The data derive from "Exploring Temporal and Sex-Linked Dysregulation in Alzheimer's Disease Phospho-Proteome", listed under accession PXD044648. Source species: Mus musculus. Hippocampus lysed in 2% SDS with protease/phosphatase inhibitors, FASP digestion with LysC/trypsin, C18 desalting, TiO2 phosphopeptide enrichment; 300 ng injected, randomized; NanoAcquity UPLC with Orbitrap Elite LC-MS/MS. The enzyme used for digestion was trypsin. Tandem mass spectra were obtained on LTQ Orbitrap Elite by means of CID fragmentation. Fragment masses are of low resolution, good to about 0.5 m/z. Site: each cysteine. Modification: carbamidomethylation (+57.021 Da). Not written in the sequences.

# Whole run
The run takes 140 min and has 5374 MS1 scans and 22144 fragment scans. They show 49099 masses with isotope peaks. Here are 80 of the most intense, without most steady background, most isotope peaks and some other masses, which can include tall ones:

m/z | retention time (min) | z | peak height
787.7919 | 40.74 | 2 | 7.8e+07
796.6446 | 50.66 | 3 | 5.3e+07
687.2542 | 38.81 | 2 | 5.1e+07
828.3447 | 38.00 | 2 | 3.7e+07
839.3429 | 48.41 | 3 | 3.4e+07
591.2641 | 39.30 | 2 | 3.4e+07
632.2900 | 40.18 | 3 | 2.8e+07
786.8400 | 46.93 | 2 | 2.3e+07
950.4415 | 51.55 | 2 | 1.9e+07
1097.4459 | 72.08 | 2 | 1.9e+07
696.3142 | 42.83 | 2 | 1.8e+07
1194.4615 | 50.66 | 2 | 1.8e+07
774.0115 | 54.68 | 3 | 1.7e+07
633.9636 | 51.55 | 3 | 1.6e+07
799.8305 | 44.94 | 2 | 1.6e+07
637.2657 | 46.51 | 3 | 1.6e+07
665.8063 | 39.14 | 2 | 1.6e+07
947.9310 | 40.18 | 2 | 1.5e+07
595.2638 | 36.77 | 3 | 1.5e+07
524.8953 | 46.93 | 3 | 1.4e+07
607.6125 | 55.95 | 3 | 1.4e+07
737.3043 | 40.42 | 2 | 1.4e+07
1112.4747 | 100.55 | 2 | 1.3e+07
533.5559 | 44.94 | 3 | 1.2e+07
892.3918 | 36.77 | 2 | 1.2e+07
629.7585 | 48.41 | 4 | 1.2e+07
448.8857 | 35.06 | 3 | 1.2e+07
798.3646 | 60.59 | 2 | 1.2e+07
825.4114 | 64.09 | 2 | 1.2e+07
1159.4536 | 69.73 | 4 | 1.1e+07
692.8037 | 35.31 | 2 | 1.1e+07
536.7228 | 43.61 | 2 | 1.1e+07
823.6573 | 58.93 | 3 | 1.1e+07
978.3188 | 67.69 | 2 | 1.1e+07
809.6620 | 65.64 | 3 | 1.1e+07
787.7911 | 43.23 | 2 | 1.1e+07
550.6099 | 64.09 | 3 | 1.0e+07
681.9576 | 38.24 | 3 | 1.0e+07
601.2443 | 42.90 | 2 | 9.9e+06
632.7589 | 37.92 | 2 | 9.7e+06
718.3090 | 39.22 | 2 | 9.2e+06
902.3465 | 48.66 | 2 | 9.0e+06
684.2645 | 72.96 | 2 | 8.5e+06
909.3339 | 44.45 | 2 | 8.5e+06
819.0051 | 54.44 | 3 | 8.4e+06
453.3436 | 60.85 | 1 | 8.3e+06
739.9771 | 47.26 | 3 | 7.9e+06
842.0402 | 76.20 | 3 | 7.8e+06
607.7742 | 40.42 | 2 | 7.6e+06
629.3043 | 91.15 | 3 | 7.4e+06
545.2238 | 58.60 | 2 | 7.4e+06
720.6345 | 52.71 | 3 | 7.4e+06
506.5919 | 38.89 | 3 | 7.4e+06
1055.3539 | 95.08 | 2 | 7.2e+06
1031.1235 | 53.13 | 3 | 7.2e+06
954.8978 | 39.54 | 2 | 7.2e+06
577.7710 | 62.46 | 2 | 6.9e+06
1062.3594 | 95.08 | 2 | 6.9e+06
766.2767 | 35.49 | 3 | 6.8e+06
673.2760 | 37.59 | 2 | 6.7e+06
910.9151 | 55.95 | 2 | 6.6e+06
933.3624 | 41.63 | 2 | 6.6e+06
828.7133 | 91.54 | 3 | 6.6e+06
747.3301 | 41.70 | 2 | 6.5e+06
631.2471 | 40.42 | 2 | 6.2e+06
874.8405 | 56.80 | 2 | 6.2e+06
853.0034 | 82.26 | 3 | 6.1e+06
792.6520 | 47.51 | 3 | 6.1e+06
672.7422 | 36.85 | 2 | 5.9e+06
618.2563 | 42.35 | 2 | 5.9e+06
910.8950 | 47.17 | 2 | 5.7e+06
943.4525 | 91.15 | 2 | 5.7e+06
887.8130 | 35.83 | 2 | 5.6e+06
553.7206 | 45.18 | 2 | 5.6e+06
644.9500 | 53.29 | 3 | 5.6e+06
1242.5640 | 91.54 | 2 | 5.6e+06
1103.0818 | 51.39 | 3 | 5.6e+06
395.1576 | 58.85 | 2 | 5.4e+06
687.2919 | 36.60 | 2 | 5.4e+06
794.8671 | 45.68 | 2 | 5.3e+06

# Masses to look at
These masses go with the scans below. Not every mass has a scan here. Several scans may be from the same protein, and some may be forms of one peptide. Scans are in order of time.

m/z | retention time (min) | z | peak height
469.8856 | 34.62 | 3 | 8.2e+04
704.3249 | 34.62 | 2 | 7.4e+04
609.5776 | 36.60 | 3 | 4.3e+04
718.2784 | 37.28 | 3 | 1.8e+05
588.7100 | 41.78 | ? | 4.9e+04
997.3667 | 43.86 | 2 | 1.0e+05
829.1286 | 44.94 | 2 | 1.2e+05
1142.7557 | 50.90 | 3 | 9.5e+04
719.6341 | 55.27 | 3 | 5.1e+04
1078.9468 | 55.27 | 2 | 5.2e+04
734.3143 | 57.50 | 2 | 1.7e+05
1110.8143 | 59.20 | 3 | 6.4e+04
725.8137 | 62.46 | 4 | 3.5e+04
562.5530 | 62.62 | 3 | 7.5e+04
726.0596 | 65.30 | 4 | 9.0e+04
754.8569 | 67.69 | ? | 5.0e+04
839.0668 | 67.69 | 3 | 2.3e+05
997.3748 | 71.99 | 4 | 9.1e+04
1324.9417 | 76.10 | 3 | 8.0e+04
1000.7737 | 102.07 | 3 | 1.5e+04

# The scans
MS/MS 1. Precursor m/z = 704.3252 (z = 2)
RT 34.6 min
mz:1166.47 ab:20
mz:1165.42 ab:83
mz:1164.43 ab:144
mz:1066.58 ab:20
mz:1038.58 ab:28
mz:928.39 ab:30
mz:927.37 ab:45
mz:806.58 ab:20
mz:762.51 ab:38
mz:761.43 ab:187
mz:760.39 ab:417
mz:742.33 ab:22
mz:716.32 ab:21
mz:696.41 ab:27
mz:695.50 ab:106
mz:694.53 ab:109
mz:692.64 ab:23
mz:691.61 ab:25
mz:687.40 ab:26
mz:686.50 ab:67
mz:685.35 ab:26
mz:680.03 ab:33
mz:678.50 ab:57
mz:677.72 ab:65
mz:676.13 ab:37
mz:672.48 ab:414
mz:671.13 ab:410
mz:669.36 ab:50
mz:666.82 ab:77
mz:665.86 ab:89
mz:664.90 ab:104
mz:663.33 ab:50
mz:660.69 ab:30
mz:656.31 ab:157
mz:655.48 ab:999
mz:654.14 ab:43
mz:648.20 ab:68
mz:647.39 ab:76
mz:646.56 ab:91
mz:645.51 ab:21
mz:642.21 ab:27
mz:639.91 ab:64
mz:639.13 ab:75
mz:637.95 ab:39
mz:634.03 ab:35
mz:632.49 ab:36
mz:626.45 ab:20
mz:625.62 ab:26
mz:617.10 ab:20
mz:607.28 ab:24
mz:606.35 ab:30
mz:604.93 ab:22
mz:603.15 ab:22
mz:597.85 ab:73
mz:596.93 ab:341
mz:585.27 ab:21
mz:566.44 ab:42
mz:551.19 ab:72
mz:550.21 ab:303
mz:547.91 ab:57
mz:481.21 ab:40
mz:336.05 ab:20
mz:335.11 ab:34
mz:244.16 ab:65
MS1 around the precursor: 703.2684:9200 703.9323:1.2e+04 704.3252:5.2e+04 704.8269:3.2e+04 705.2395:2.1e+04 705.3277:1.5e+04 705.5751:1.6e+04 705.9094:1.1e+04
Rank 1: SQHQS[Phospho]PPPPQPK
ID confidence: 99%
Marked peaks:
- 244.16: y2
- 335.11: b3-H2O
- 481.21: b4
- 550.21: b5-H3PO4
- 551.19: b5-H3PO4 M+1
- 566.44: y5
- 596.93: y10++
- 655.48: parent-H3PO4++
- 663.33: y6
- 760.39: y7
- 761.43: y7 M+1
- 927.37: y8
- 928.39: y8 M+1
- 1066.58: b10-H3PO4
- 1164.43: b10
- 1165.42: b10 M+1

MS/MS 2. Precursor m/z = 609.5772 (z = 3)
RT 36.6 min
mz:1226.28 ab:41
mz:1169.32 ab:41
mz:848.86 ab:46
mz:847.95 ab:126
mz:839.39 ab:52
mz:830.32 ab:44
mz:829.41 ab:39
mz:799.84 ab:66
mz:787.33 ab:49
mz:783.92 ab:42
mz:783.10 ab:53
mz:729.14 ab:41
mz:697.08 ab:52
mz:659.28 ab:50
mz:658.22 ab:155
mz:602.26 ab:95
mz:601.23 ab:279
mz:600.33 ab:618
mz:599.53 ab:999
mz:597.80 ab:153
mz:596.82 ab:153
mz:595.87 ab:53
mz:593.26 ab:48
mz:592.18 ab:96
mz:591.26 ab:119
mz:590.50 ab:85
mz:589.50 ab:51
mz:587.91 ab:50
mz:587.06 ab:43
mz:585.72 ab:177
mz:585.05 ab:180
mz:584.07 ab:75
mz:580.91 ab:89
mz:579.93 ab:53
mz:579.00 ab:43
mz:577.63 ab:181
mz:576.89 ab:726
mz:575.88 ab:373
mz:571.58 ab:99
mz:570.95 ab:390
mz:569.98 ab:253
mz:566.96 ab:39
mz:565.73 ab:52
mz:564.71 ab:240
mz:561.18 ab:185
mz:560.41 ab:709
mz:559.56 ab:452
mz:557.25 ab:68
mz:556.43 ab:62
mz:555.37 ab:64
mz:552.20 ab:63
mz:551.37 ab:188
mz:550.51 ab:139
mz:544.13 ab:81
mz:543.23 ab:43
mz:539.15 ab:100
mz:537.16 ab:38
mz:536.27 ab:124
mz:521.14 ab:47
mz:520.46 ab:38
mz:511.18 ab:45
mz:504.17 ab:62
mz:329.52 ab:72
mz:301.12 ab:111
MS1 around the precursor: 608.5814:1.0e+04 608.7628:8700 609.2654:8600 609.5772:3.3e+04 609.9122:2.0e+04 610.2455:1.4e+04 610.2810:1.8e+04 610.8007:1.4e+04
Rank 1: IDDRDS[Phospho]EEEGPSNQR
ID confidence: 90%
Marked peaks:
- 301.12: y5++
- 504.17: y4
- 536.27: b9-H3PO4++
- 564.71: b10-H3PO4++
- 576.89: parent-H3PO4+++
- 585.05: b9++
- 597.80: y10-H2O++
- 658.22: y6
- 659.28: y6 M+1
- 787.33: y7
- 799.84: y13++
- 1169.32: b9
- 1226.28: b10

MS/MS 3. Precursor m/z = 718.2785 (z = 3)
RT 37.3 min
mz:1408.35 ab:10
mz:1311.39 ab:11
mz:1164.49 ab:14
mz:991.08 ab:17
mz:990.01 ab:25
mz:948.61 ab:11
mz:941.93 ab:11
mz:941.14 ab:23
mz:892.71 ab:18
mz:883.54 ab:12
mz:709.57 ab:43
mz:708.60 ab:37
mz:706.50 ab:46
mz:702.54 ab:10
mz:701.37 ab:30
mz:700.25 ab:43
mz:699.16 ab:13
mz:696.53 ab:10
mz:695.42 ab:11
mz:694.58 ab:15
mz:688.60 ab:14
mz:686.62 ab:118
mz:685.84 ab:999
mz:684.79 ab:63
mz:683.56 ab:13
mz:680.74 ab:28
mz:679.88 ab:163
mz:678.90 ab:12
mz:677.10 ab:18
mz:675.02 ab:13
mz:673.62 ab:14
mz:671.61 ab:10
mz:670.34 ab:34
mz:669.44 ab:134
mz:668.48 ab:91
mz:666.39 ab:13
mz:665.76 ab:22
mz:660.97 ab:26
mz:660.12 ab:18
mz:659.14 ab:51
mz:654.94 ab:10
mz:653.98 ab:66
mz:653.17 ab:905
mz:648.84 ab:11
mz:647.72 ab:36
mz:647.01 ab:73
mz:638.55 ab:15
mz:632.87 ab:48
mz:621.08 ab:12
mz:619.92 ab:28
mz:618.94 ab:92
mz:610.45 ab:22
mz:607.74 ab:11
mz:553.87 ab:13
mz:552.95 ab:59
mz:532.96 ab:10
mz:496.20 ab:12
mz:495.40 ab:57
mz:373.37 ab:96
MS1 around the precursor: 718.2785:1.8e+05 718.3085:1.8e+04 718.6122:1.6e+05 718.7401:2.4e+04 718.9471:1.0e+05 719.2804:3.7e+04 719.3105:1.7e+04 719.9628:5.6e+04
Rank 1: AS[Phospho]VRGSS[Phospho]EDDEDTRTPDR
ID confidence: 40%
Close rivals: ASVRGS[Phospho]S[Phospho]EDDEDTRTPDR - 35%; AS[Phospho]VRGS[Phospho]SEDDEDTRTPDR - 20%
Positional isomers that this scan does not fully resolve.
Marked peaks (best match):
- 373.37: y6++
- 495.40: y8++
- 552.95: y9++
- 610.45: y10++
- 665.76: y11-H2O++
- 685.84: parent-H3PO4+++
- 706.50: b13-H3PO4++
- 709.57: y12-H3PO4++
- 941.14: b17-H3PO4++
- 990.01: b17++

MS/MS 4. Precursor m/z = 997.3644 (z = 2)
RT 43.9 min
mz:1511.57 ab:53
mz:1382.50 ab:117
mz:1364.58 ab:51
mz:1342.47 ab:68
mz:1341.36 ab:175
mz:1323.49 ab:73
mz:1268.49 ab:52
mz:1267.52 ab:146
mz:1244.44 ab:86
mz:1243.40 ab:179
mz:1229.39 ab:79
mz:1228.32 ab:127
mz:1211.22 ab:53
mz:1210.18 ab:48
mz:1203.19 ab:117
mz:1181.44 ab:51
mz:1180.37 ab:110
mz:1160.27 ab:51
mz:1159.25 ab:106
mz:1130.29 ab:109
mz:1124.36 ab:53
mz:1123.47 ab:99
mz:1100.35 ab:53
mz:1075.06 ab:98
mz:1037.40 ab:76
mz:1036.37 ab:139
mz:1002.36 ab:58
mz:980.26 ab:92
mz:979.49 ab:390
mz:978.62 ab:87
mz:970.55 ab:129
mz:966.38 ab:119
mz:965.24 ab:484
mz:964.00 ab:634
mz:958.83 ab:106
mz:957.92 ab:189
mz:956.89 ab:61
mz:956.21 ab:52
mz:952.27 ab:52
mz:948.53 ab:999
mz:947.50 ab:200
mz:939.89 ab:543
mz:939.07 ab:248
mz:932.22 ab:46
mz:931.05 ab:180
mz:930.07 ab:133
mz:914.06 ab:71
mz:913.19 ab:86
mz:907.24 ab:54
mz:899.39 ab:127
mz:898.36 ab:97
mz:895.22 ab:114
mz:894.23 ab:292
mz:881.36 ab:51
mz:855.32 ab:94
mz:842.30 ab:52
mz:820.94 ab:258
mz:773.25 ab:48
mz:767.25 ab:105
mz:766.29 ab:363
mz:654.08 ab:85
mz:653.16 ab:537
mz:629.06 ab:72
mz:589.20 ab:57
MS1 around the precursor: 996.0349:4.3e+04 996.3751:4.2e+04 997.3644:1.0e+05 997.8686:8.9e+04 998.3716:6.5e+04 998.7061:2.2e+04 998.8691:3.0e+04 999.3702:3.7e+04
Rank 1: S[Phospho]GEEEDSGSAAQLGM[Oxidation]CNR
ID confidence: 98%
Marked peaks:
- 629.06: b6-H3PO4
- 653.16: y5
- 654.08: y5 M+1
- 766.29: y6
- 767.25: y6 M+1
- 773.25: b8-H3PO4
- 820.94: y15++
- 894.23: y7
- 895.22: y7 M+1
- 948.53: parent-H3PO4++
- 1002.36: b11-H3PO4
- 1036.37: y9
- 1037.40: y9 M+1
- 1100.35: b11
- 1123.47: y10
- 1124.36: y10 M+1
- 1130.29: b12-H3PO4
- 1180.37: y11
- 1181.44: y11 M+1
- 1211.22: b12-NH3
- 1228.32: b12
- 1229.39: b12 M+1
- 1243.40: b13-H3PO4
- 1244.44: b13-H3PO4 M+1
- 1267.52: y12
- 1268.49: y12 M+1
- 1323.49: b13-H2O
- 1341.36: b13
- 1342.47: b13 M+1
- 1364.58: y13-H2O
- 1382.50: y13
- 1511.57: y14

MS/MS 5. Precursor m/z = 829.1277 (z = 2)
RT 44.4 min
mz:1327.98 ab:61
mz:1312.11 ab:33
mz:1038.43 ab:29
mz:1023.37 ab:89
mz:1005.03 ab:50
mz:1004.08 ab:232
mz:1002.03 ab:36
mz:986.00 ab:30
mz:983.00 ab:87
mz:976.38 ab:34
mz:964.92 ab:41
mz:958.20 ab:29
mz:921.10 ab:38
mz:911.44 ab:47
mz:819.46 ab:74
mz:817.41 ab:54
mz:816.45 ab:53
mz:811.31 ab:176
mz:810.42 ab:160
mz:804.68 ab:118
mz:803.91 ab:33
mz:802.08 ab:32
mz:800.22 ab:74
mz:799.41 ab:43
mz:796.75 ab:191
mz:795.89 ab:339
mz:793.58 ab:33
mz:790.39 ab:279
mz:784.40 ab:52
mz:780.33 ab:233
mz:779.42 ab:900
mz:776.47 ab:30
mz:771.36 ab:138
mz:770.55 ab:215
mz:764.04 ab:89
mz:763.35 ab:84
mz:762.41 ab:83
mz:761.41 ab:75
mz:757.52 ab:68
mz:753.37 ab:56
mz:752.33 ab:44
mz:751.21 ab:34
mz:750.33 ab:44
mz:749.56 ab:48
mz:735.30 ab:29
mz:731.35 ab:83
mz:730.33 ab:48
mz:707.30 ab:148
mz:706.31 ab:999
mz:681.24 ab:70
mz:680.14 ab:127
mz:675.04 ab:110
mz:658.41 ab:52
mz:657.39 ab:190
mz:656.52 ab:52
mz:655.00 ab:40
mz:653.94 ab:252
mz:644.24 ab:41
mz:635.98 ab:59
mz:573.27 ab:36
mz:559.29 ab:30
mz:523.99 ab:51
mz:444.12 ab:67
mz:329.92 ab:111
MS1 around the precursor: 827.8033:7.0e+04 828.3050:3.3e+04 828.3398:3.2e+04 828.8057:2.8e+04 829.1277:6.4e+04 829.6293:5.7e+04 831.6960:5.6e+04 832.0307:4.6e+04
Rank 1: no confident match

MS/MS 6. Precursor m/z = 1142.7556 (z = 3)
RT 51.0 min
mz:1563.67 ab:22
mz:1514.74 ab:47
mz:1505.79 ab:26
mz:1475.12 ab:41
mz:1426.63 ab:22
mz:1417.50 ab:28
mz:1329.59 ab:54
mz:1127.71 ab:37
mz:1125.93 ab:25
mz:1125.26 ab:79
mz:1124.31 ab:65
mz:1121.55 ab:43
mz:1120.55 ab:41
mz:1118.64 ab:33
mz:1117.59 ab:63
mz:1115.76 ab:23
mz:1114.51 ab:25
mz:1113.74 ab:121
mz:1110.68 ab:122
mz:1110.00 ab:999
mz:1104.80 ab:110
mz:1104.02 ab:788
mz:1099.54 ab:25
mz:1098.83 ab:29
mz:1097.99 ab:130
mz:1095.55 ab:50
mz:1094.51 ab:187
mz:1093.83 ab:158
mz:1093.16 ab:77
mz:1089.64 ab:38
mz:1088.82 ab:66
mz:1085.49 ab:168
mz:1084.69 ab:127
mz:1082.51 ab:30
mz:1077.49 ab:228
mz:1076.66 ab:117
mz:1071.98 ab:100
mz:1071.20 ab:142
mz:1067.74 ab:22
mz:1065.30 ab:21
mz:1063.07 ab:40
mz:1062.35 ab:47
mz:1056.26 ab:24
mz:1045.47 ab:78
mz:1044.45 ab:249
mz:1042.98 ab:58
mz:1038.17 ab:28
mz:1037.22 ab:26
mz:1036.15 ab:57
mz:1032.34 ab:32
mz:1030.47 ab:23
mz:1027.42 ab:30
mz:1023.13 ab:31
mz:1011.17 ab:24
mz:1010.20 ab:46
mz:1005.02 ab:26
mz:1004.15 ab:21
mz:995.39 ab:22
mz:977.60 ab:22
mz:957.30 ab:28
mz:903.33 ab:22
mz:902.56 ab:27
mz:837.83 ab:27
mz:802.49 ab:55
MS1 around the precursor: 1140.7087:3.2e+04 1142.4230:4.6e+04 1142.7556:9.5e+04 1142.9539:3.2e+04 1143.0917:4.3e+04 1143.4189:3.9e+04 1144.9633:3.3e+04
Rank 1: unknown

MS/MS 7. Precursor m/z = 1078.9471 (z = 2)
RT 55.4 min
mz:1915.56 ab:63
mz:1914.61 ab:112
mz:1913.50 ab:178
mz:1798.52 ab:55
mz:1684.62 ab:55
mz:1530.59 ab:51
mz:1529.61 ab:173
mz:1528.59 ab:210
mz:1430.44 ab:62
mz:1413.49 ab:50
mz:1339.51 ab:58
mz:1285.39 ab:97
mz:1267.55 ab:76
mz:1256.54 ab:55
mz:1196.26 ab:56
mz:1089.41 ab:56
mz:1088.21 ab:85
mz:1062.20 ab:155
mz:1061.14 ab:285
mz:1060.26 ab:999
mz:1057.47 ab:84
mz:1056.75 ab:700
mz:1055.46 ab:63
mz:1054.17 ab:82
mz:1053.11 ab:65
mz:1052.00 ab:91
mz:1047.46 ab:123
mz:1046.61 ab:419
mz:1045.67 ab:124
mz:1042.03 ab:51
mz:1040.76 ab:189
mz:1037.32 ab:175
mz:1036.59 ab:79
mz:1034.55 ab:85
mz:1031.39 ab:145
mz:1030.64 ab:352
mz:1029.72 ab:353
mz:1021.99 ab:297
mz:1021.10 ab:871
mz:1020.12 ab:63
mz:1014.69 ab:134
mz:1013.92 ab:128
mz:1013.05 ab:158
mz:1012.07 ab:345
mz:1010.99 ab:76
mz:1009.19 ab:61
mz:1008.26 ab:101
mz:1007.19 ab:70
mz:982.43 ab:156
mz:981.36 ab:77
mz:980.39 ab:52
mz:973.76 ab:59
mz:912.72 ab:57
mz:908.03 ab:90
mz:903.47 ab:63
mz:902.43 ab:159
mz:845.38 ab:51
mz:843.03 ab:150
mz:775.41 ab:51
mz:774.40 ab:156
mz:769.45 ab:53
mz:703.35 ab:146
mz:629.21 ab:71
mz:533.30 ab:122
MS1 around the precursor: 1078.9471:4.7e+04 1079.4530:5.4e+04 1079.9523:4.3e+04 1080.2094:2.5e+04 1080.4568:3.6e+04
Rank 1: EDVEGVGTS[Phospho]DGEGAAGLSSDPK
ID confidence: 85%
Close rivals: EDVEGVGT[Phospho]SDGEGAAGLSSDPK - 15%
Positional isomers that this scan does not fully resolve.
Marked peaks (best match):
- 533.30: y5
- 703.35: y7
- 769.45: b8-H2O
- 774.40: y8
- 775.41: y8 M+1
- 843.03: y18++
- 845.38: y9
- 902.43: y10
- 903.47: y10 M+1
- 1014.69: y21++
- 1029.72: parent-H3PO4++
- 1031.39: y11
- 1285.39: b14-H3PO4
- 1413.49: b16-H3PO4
- 1528.59: y16
- 1684.62: y18

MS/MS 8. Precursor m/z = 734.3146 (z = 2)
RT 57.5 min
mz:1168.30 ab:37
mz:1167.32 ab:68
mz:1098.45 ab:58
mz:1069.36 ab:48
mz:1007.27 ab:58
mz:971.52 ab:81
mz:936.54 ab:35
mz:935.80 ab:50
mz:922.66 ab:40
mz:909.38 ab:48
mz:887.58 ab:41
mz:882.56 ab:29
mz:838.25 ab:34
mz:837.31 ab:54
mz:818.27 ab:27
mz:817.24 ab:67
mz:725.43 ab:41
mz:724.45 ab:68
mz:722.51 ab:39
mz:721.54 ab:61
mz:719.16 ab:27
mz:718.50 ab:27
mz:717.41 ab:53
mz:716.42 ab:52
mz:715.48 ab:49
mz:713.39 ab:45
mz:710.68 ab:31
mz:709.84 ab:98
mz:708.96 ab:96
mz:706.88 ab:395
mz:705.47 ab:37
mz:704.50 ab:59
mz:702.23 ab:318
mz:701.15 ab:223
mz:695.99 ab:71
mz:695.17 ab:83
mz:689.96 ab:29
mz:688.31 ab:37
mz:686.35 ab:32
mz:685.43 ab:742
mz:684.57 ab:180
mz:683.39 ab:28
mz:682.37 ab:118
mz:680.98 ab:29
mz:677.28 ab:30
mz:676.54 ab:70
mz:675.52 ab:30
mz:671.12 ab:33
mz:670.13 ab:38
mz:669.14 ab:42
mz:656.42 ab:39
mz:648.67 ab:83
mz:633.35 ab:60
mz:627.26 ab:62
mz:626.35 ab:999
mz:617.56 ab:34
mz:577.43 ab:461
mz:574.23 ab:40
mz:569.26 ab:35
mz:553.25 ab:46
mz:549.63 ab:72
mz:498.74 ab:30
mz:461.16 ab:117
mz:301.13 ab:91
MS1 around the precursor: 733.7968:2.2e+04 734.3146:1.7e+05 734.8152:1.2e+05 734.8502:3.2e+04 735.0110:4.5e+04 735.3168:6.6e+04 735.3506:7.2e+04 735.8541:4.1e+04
Rank 1: TDPGS[Phospho]IENLCPGK
ID confidence: 98%
Marked peaks:
- 301.13: y3
- 461.16: y4
- 553.25: b6-H3PO4
- 574.23: y5
- 577.43: y11-H3PO4++ or y10++
- 626.35: y11++
- 682.37: b7-H3PO4
- 683.39: b7-H3PO4 M+1
- 685.43: parent-H3PO4++
- 688.31: y6
- 817.24: y7
- 818.27: y7 M+1
- 909.38: b9-H3PO4
- 1007.27: b9
- 1069.36: b10-H3PO4
- 1167.32: b10
- 1168.30: b10 M+1

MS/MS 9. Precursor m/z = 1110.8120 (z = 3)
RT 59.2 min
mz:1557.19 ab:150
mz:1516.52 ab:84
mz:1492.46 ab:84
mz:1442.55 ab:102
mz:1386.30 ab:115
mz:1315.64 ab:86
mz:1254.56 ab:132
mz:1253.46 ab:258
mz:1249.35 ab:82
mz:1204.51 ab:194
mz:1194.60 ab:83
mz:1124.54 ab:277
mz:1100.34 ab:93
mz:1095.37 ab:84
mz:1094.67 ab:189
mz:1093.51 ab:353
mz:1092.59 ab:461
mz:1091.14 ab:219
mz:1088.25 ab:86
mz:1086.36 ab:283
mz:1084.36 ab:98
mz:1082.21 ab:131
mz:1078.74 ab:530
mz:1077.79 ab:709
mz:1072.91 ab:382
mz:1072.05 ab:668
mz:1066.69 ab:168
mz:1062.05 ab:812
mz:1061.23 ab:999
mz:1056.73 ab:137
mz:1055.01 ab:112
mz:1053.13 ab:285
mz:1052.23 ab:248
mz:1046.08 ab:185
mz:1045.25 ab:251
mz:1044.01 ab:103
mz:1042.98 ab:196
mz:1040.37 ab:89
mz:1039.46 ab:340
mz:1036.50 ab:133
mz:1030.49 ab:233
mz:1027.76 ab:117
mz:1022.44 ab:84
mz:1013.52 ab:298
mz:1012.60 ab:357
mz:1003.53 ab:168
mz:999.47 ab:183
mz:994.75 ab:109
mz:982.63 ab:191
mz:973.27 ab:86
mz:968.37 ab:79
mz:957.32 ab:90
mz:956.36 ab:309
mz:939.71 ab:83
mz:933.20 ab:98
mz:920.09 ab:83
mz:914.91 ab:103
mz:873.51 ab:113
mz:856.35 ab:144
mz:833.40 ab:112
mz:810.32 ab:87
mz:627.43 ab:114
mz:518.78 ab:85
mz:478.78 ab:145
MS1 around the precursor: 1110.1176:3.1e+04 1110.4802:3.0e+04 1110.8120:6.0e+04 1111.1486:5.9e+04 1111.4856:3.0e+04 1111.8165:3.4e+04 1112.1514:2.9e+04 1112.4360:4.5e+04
Rank 1: GEGESPPVN[Deamidated]GT[Phospho]DEAAGATGDAIEPAPPSQEAEAK
ID confidence: 50%
Close rivals: GEGES[Phospho]PPVNGTDEAAGATGDAIEPAPPSQEAEAK isolated at M+1 - 10%; another sequence or form - 40%
Marked peaks (best match):
- 478.78: y9++
- 627.43: y12++
- 856.35: y17++
- 920.09: y19++
- 956.36: y9
- 957.32: y9 M+1
- 1030.49: b22-H2O++
- 1039.46: b22++
- 1055.01: b23-H3PO4++
- 1077.79: parent-H3PO4+++
- 1088.25: b11-H2O
- 1124.54: y11
- 1253.46: y12
- 1254.56: y12 M+1
- 1492.46: b15
- 1557.19: b32++

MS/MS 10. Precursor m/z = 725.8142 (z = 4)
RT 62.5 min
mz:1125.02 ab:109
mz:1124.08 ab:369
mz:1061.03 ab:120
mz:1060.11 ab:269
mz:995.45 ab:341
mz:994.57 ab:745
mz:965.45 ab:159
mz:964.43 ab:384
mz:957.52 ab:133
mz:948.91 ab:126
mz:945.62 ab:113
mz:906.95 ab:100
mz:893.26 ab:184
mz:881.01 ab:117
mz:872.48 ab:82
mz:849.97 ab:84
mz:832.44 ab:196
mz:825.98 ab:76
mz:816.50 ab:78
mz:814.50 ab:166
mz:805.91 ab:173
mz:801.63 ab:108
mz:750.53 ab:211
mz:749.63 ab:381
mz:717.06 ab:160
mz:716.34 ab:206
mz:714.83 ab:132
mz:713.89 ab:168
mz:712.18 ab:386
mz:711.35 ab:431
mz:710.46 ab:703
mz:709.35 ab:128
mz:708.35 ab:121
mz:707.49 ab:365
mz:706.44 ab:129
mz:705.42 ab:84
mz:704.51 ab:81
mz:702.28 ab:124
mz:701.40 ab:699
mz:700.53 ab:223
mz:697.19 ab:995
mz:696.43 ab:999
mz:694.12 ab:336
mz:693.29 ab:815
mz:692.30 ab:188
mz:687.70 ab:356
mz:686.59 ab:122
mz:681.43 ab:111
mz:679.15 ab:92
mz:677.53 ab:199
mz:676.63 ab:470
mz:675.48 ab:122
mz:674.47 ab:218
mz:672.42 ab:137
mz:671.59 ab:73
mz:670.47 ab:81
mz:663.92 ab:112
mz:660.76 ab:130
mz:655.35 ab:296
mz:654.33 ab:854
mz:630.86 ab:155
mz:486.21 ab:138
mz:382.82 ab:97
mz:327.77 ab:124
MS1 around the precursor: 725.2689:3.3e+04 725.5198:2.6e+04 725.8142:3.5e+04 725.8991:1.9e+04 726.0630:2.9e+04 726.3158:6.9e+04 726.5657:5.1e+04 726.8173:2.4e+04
Rank 1: NGADHLLADAY[Phospho]SGHDGSPEMQPAPQNK
ID confidence: 25%
Close rivals: NGADHLLADAYSGHDGS[Phospho]PEMQPAPQNK - 25%; NGADHLLADAYS[Phospho]GHDGSPEMQPAPQNK - 10%; another sequence or form - 40%
Positional isomers that this scan does not fully resolve.
Marked peaks (best match):
- 327.77: y6++
- 486.21: y4
- 654.33: y6
- 655.35: y6 M+1
- 674.47: b13-H2O++
- 805.91: b23+++
- 872.48: b17-H2O++
- 994.57: b19++
- 1060.11: b20++
- 1124.08: b21++

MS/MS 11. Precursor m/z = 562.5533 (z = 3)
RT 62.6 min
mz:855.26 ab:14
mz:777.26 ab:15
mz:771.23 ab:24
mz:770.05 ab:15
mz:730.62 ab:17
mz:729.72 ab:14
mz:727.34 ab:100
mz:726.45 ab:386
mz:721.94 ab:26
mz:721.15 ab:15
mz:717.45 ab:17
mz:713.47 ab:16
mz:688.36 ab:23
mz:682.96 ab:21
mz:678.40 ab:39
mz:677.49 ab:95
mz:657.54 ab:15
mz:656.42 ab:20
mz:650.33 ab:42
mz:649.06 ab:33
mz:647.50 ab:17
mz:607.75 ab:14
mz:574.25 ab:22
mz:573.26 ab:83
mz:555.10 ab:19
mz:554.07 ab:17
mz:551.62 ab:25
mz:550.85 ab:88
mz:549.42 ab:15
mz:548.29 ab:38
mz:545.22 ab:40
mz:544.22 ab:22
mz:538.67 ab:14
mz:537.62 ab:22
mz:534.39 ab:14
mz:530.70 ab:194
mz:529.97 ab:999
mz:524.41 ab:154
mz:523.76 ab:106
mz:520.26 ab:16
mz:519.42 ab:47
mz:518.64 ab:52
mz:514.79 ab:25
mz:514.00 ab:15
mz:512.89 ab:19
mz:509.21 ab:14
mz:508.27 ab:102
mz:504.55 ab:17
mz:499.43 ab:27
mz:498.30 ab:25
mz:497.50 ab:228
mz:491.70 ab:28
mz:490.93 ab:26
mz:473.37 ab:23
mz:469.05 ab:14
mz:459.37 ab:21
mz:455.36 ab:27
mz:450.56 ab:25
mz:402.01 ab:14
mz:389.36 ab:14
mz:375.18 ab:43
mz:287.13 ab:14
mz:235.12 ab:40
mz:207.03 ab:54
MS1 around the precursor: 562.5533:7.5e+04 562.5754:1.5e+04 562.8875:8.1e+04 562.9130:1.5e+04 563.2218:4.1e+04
Rank 1: SFSRS[Phospho]WS[Phospho]DPTPMK
ID confidence: 60%
Close rivals: SFS[Phospho]RSWS[Phospho]DPTPMK - 30%; SFS[Phospho]RS[Phospho]WSDPTPMK - 5%
Positional isomers that this scan does not fully resolve.
Marked peaks (best match):
- 207.03: a2
- 235.12: b2
- 375.18: y3
- 450.56: b7-H3PO4++
- 508.27: b8-H3PO4++
- 529.97: parent-H3PO4+++
- 573.26: y5
- 574.25: y5 M+1
- 677.49: y11-H3PO4++
- 682.96: y10++
- 688.36: y6
- 726.45: y11++

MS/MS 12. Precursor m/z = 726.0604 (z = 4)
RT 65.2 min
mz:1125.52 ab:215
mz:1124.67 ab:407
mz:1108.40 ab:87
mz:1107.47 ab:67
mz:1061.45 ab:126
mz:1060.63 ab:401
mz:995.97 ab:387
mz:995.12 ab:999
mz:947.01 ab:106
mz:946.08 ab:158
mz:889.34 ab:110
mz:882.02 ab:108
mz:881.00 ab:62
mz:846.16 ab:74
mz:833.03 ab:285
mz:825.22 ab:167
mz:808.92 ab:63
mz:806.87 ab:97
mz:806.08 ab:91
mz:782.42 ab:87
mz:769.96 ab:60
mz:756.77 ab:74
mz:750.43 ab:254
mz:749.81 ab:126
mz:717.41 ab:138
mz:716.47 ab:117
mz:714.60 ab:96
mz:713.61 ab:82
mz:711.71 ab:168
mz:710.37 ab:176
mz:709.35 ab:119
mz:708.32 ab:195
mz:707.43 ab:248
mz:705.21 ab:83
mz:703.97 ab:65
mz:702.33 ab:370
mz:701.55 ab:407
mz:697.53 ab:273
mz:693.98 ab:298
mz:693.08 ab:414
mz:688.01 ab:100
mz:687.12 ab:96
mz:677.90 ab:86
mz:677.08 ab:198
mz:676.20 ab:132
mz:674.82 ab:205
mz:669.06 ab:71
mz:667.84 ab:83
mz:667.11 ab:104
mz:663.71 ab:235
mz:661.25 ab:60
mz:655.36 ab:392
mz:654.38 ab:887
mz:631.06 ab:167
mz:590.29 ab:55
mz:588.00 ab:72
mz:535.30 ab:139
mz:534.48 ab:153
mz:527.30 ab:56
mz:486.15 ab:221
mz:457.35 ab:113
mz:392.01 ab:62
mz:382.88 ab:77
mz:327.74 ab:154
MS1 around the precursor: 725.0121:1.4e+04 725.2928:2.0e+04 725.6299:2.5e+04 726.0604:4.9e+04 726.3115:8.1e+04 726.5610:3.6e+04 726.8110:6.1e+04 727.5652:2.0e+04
Rank 1: not identified

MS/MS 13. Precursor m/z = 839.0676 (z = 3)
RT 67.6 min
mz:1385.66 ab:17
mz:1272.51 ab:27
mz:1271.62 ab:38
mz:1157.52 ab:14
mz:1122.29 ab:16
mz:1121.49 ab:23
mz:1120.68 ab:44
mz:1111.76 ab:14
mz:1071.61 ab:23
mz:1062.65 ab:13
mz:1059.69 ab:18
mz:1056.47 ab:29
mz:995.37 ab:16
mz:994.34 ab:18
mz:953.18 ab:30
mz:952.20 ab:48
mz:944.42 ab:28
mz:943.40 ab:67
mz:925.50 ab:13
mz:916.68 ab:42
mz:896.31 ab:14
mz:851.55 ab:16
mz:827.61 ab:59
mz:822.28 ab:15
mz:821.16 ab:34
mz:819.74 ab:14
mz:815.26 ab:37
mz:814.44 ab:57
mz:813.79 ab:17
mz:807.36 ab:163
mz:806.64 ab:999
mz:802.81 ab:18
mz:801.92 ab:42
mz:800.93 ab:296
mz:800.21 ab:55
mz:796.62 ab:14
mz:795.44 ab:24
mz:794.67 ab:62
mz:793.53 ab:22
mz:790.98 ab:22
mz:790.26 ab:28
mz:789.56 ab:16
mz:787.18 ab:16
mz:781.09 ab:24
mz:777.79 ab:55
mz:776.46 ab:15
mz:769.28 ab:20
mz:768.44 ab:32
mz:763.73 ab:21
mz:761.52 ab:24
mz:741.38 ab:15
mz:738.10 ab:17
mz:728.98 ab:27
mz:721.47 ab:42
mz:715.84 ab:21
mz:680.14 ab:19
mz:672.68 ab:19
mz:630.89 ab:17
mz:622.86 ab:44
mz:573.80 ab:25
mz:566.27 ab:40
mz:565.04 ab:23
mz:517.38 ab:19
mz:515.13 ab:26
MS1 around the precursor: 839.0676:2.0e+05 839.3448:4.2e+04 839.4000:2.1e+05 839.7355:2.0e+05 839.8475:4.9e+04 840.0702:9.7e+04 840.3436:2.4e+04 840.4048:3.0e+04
Rank 1: DRS[Phospho]SSAPNVHINTIEPVNIDEK
ID confidence: 40%
Close rivals: DRSS[Phospho]SAPNVHINTIEPVNIDEK - 35%; DRSSS[Phospho]APNVHINTIEPVNIDEK - 25%
Positional isomers that this scan does not fully resolve.
Marked peaks (best match):
- 515.13: b5-H3PO4
- 566.27: b10++
- 573.80: b11-H3PO4++
- 622.86: b11++
- 761.52: y13++
- 800.93: y21+++
- 806.64: parent-H3PO4+++
- 814.44: y7
- 815.26: y7 M+1
- 916.68: y16++
- 943.40: y8
- 944.42: y8 M+1
- 952.20: y17++
- 1056.47: y9
- 1071.61: b20-H3PO4++
- 1120.68: b20++
- 1271.62: y11
- 1272.51: y11 M+1

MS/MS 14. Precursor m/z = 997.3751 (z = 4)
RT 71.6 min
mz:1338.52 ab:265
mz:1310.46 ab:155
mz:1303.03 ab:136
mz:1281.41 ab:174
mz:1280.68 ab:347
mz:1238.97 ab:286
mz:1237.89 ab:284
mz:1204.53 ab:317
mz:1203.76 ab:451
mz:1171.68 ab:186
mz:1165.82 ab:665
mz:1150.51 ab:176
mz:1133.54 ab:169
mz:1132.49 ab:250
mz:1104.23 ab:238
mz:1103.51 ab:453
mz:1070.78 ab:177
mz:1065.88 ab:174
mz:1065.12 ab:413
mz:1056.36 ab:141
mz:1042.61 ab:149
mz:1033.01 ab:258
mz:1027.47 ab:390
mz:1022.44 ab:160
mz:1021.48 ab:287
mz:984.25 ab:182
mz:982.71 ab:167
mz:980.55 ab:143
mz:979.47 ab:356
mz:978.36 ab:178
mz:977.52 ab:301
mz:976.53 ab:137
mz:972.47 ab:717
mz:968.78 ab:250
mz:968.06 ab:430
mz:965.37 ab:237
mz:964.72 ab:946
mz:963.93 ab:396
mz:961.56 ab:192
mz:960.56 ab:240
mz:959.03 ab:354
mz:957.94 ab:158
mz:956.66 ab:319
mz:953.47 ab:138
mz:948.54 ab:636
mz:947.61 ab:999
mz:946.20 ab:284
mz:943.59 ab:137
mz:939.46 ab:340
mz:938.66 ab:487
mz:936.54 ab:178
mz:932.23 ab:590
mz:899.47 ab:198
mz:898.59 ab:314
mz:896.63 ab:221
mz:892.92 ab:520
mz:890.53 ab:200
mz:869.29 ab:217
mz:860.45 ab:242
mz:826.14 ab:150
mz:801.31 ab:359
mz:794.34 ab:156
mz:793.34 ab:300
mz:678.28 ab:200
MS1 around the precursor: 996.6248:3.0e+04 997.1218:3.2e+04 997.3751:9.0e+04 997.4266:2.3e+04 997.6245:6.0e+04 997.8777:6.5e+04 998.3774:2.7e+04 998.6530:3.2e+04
Rank 1: no confident match

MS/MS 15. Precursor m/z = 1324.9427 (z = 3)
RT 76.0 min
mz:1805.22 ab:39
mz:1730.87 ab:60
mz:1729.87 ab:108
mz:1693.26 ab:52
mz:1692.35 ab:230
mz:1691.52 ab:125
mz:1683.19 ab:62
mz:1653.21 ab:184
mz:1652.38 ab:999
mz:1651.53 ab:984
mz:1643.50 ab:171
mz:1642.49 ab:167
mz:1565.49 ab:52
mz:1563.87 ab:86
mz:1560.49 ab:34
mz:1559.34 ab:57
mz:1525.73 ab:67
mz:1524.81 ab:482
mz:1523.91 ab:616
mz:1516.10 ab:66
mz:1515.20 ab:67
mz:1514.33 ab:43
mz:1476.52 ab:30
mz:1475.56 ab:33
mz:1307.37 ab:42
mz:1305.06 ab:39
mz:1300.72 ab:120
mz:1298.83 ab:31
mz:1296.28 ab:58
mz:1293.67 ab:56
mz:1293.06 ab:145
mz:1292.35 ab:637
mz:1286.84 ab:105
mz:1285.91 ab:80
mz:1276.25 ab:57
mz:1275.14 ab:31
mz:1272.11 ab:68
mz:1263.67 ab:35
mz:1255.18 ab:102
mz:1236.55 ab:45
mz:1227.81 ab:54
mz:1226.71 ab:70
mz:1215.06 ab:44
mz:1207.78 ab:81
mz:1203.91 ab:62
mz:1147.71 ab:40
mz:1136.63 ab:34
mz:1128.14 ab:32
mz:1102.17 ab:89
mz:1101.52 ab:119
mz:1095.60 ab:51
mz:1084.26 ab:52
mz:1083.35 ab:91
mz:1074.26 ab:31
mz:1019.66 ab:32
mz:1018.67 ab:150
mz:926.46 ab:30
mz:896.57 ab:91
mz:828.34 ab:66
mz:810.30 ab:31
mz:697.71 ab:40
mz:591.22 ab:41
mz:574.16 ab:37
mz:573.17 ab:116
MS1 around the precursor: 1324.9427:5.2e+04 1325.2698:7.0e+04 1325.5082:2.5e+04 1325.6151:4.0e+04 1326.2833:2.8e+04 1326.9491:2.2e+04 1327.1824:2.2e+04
Rank 1: S[Phospho]PSYGVPSAPPTLEGSAEEPFPGGGEGPRPGPSSEQLNR isolated at M+1
ID confidence: 40%
Close rivals: SPSYGVPSAPPT[Phospho]LEGSAEEPFPGGGEGPRPGPSSEQLNR isolated at M+1 - 30%; SPSYGVPS[Phospho]APPTLEGSAEEPFPGGGEGPRPGPSSEQLNR isolated at M+1 - 10%; another sequence or form - 20%
Positional isomers that this scan does not fully resolve.
Marked peaks (best match):
- 573.17: b6-H3PO4
- 574.16: b6-H3PO4 M+1
- 828.34: b9-H3PO4
- 896.57: y18++
- 926.46: b9
- 1018.67: y20++
- 1083.35: y21++
- 1101.52: y33+++
- 1207.78: y36+++
- 1226.71: y24++
- 1255.18: y25++
- 1292.35: parent-H3PO4+++
- 1523.91: y30++ or y14
- 1559.34: y31++
- 1563.87: y15-NH3
- 1642.49: y33-H2O++
- 1651.53: y33++

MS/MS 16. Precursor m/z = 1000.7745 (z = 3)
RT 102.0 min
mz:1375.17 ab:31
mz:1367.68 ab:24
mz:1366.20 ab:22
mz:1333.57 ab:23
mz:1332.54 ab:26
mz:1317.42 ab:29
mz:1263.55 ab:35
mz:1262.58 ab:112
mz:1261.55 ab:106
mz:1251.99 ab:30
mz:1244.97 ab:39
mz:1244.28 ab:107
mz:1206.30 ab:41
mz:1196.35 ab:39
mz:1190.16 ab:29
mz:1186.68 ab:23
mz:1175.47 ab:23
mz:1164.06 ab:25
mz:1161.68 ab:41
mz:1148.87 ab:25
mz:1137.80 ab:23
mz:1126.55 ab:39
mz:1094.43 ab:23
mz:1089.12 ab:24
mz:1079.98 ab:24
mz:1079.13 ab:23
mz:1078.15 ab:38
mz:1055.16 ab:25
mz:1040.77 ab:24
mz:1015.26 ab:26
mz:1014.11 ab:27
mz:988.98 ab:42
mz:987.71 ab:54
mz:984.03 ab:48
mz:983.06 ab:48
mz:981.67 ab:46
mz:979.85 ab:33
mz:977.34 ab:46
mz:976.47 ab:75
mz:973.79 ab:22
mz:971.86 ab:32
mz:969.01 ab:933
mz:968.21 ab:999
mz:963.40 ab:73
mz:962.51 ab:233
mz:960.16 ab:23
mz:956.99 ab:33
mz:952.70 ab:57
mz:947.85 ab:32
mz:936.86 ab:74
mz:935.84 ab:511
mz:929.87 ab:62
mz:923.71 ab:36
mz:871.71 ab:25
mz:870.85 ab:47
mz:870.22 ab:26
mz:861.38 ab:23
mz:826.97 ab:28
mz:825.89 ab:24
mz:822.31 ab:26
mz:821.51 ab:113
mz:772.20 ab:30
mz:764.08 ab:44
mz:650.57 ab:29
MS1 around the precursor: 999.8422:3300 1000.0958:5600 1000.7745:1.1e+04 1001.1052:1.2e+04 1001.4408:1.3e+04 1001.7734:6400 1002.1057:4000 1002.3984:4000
Rank 1: unknown

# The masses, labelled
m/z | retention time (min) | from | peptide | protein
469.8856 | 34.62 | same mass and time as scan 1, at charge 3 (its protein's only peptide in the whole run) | SQHQS[Phospho]PPPPQPK | Paip1 (rests on one peptide)
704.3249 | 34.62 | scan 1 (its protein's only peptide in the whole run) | SQHQS[Phospho]PPPPQPK | Paip1 (rests on one peptide)
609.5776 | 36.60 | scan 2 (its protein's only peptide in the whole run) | IDDRDS[Phospho]EEEGPSNQR | Ddx54 (rests on one peptide)
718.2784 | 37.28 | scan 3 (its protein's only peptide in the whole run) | AS[Phospho]VRGSS[Phospho]EDDEDTRTPDR (site uncertain) | Lemd2 (rests on one peptide)
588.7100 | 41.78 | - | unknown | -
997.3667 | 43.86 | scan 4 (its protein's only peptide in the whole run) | S[Phospho]GEEEDSGSAAQLGM[Oxidation]CNR | Htt (rests on one peptide)
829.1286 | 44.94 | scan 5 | unknown | -
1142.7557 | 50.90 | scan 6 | unknown | -
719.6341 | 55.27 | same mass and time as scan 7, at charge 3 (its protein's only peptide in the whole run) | EDVEGVGTS[Phospho]DGEGAAGLSSDPK (site uncertain) | Cdc26 (rests on one peptide)
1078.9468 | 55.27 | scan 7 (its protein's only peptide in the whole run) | EDVEGVGTS[Phospho]DGEGAAGLSSDPK (site uncertain) | Cdc26 (rests on one peptide)
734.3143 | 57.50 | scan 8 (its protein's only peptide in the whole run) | TDPGS[Phospho]IENLCPGK | Ppip5k1 (rests on one peptide)
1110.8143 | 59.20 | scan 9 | GEGESPPVN[Deamidated]GT[Phospho]DEAAGATGDAIEPAPPSQEAEAK (only a guess) | Marcksl1, if the peptide is right
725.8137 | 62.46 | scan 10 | NGADHLLADAY[Phospho]SGHDGSPEMQPAPQNK (only a guess) | Nsmf, if the peptide is right
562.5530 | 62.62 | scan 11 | SFSRS[Phospho]WS[Phospho]DPTPMK (site uncertain) | Nsmf
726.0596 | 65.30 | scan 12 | unknown | -
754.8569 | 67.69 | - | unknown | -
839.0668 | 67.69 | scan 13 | DRS[Phospho]SSAPNVHINTIEPVNIDEK (site uncertain) | Braf
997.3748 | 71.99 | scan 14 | unknown | -
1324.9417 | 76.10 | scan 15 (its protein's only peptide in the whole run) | S[Phospho]PSYGVPSAPPTLEGSAEEPFPGGGEGPRPGPSSEQLNR isolated at M+1 (only a guess) | Slc25a46, if the peptide is right (rests on one peptide)
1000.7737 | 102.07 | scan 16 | unknown | -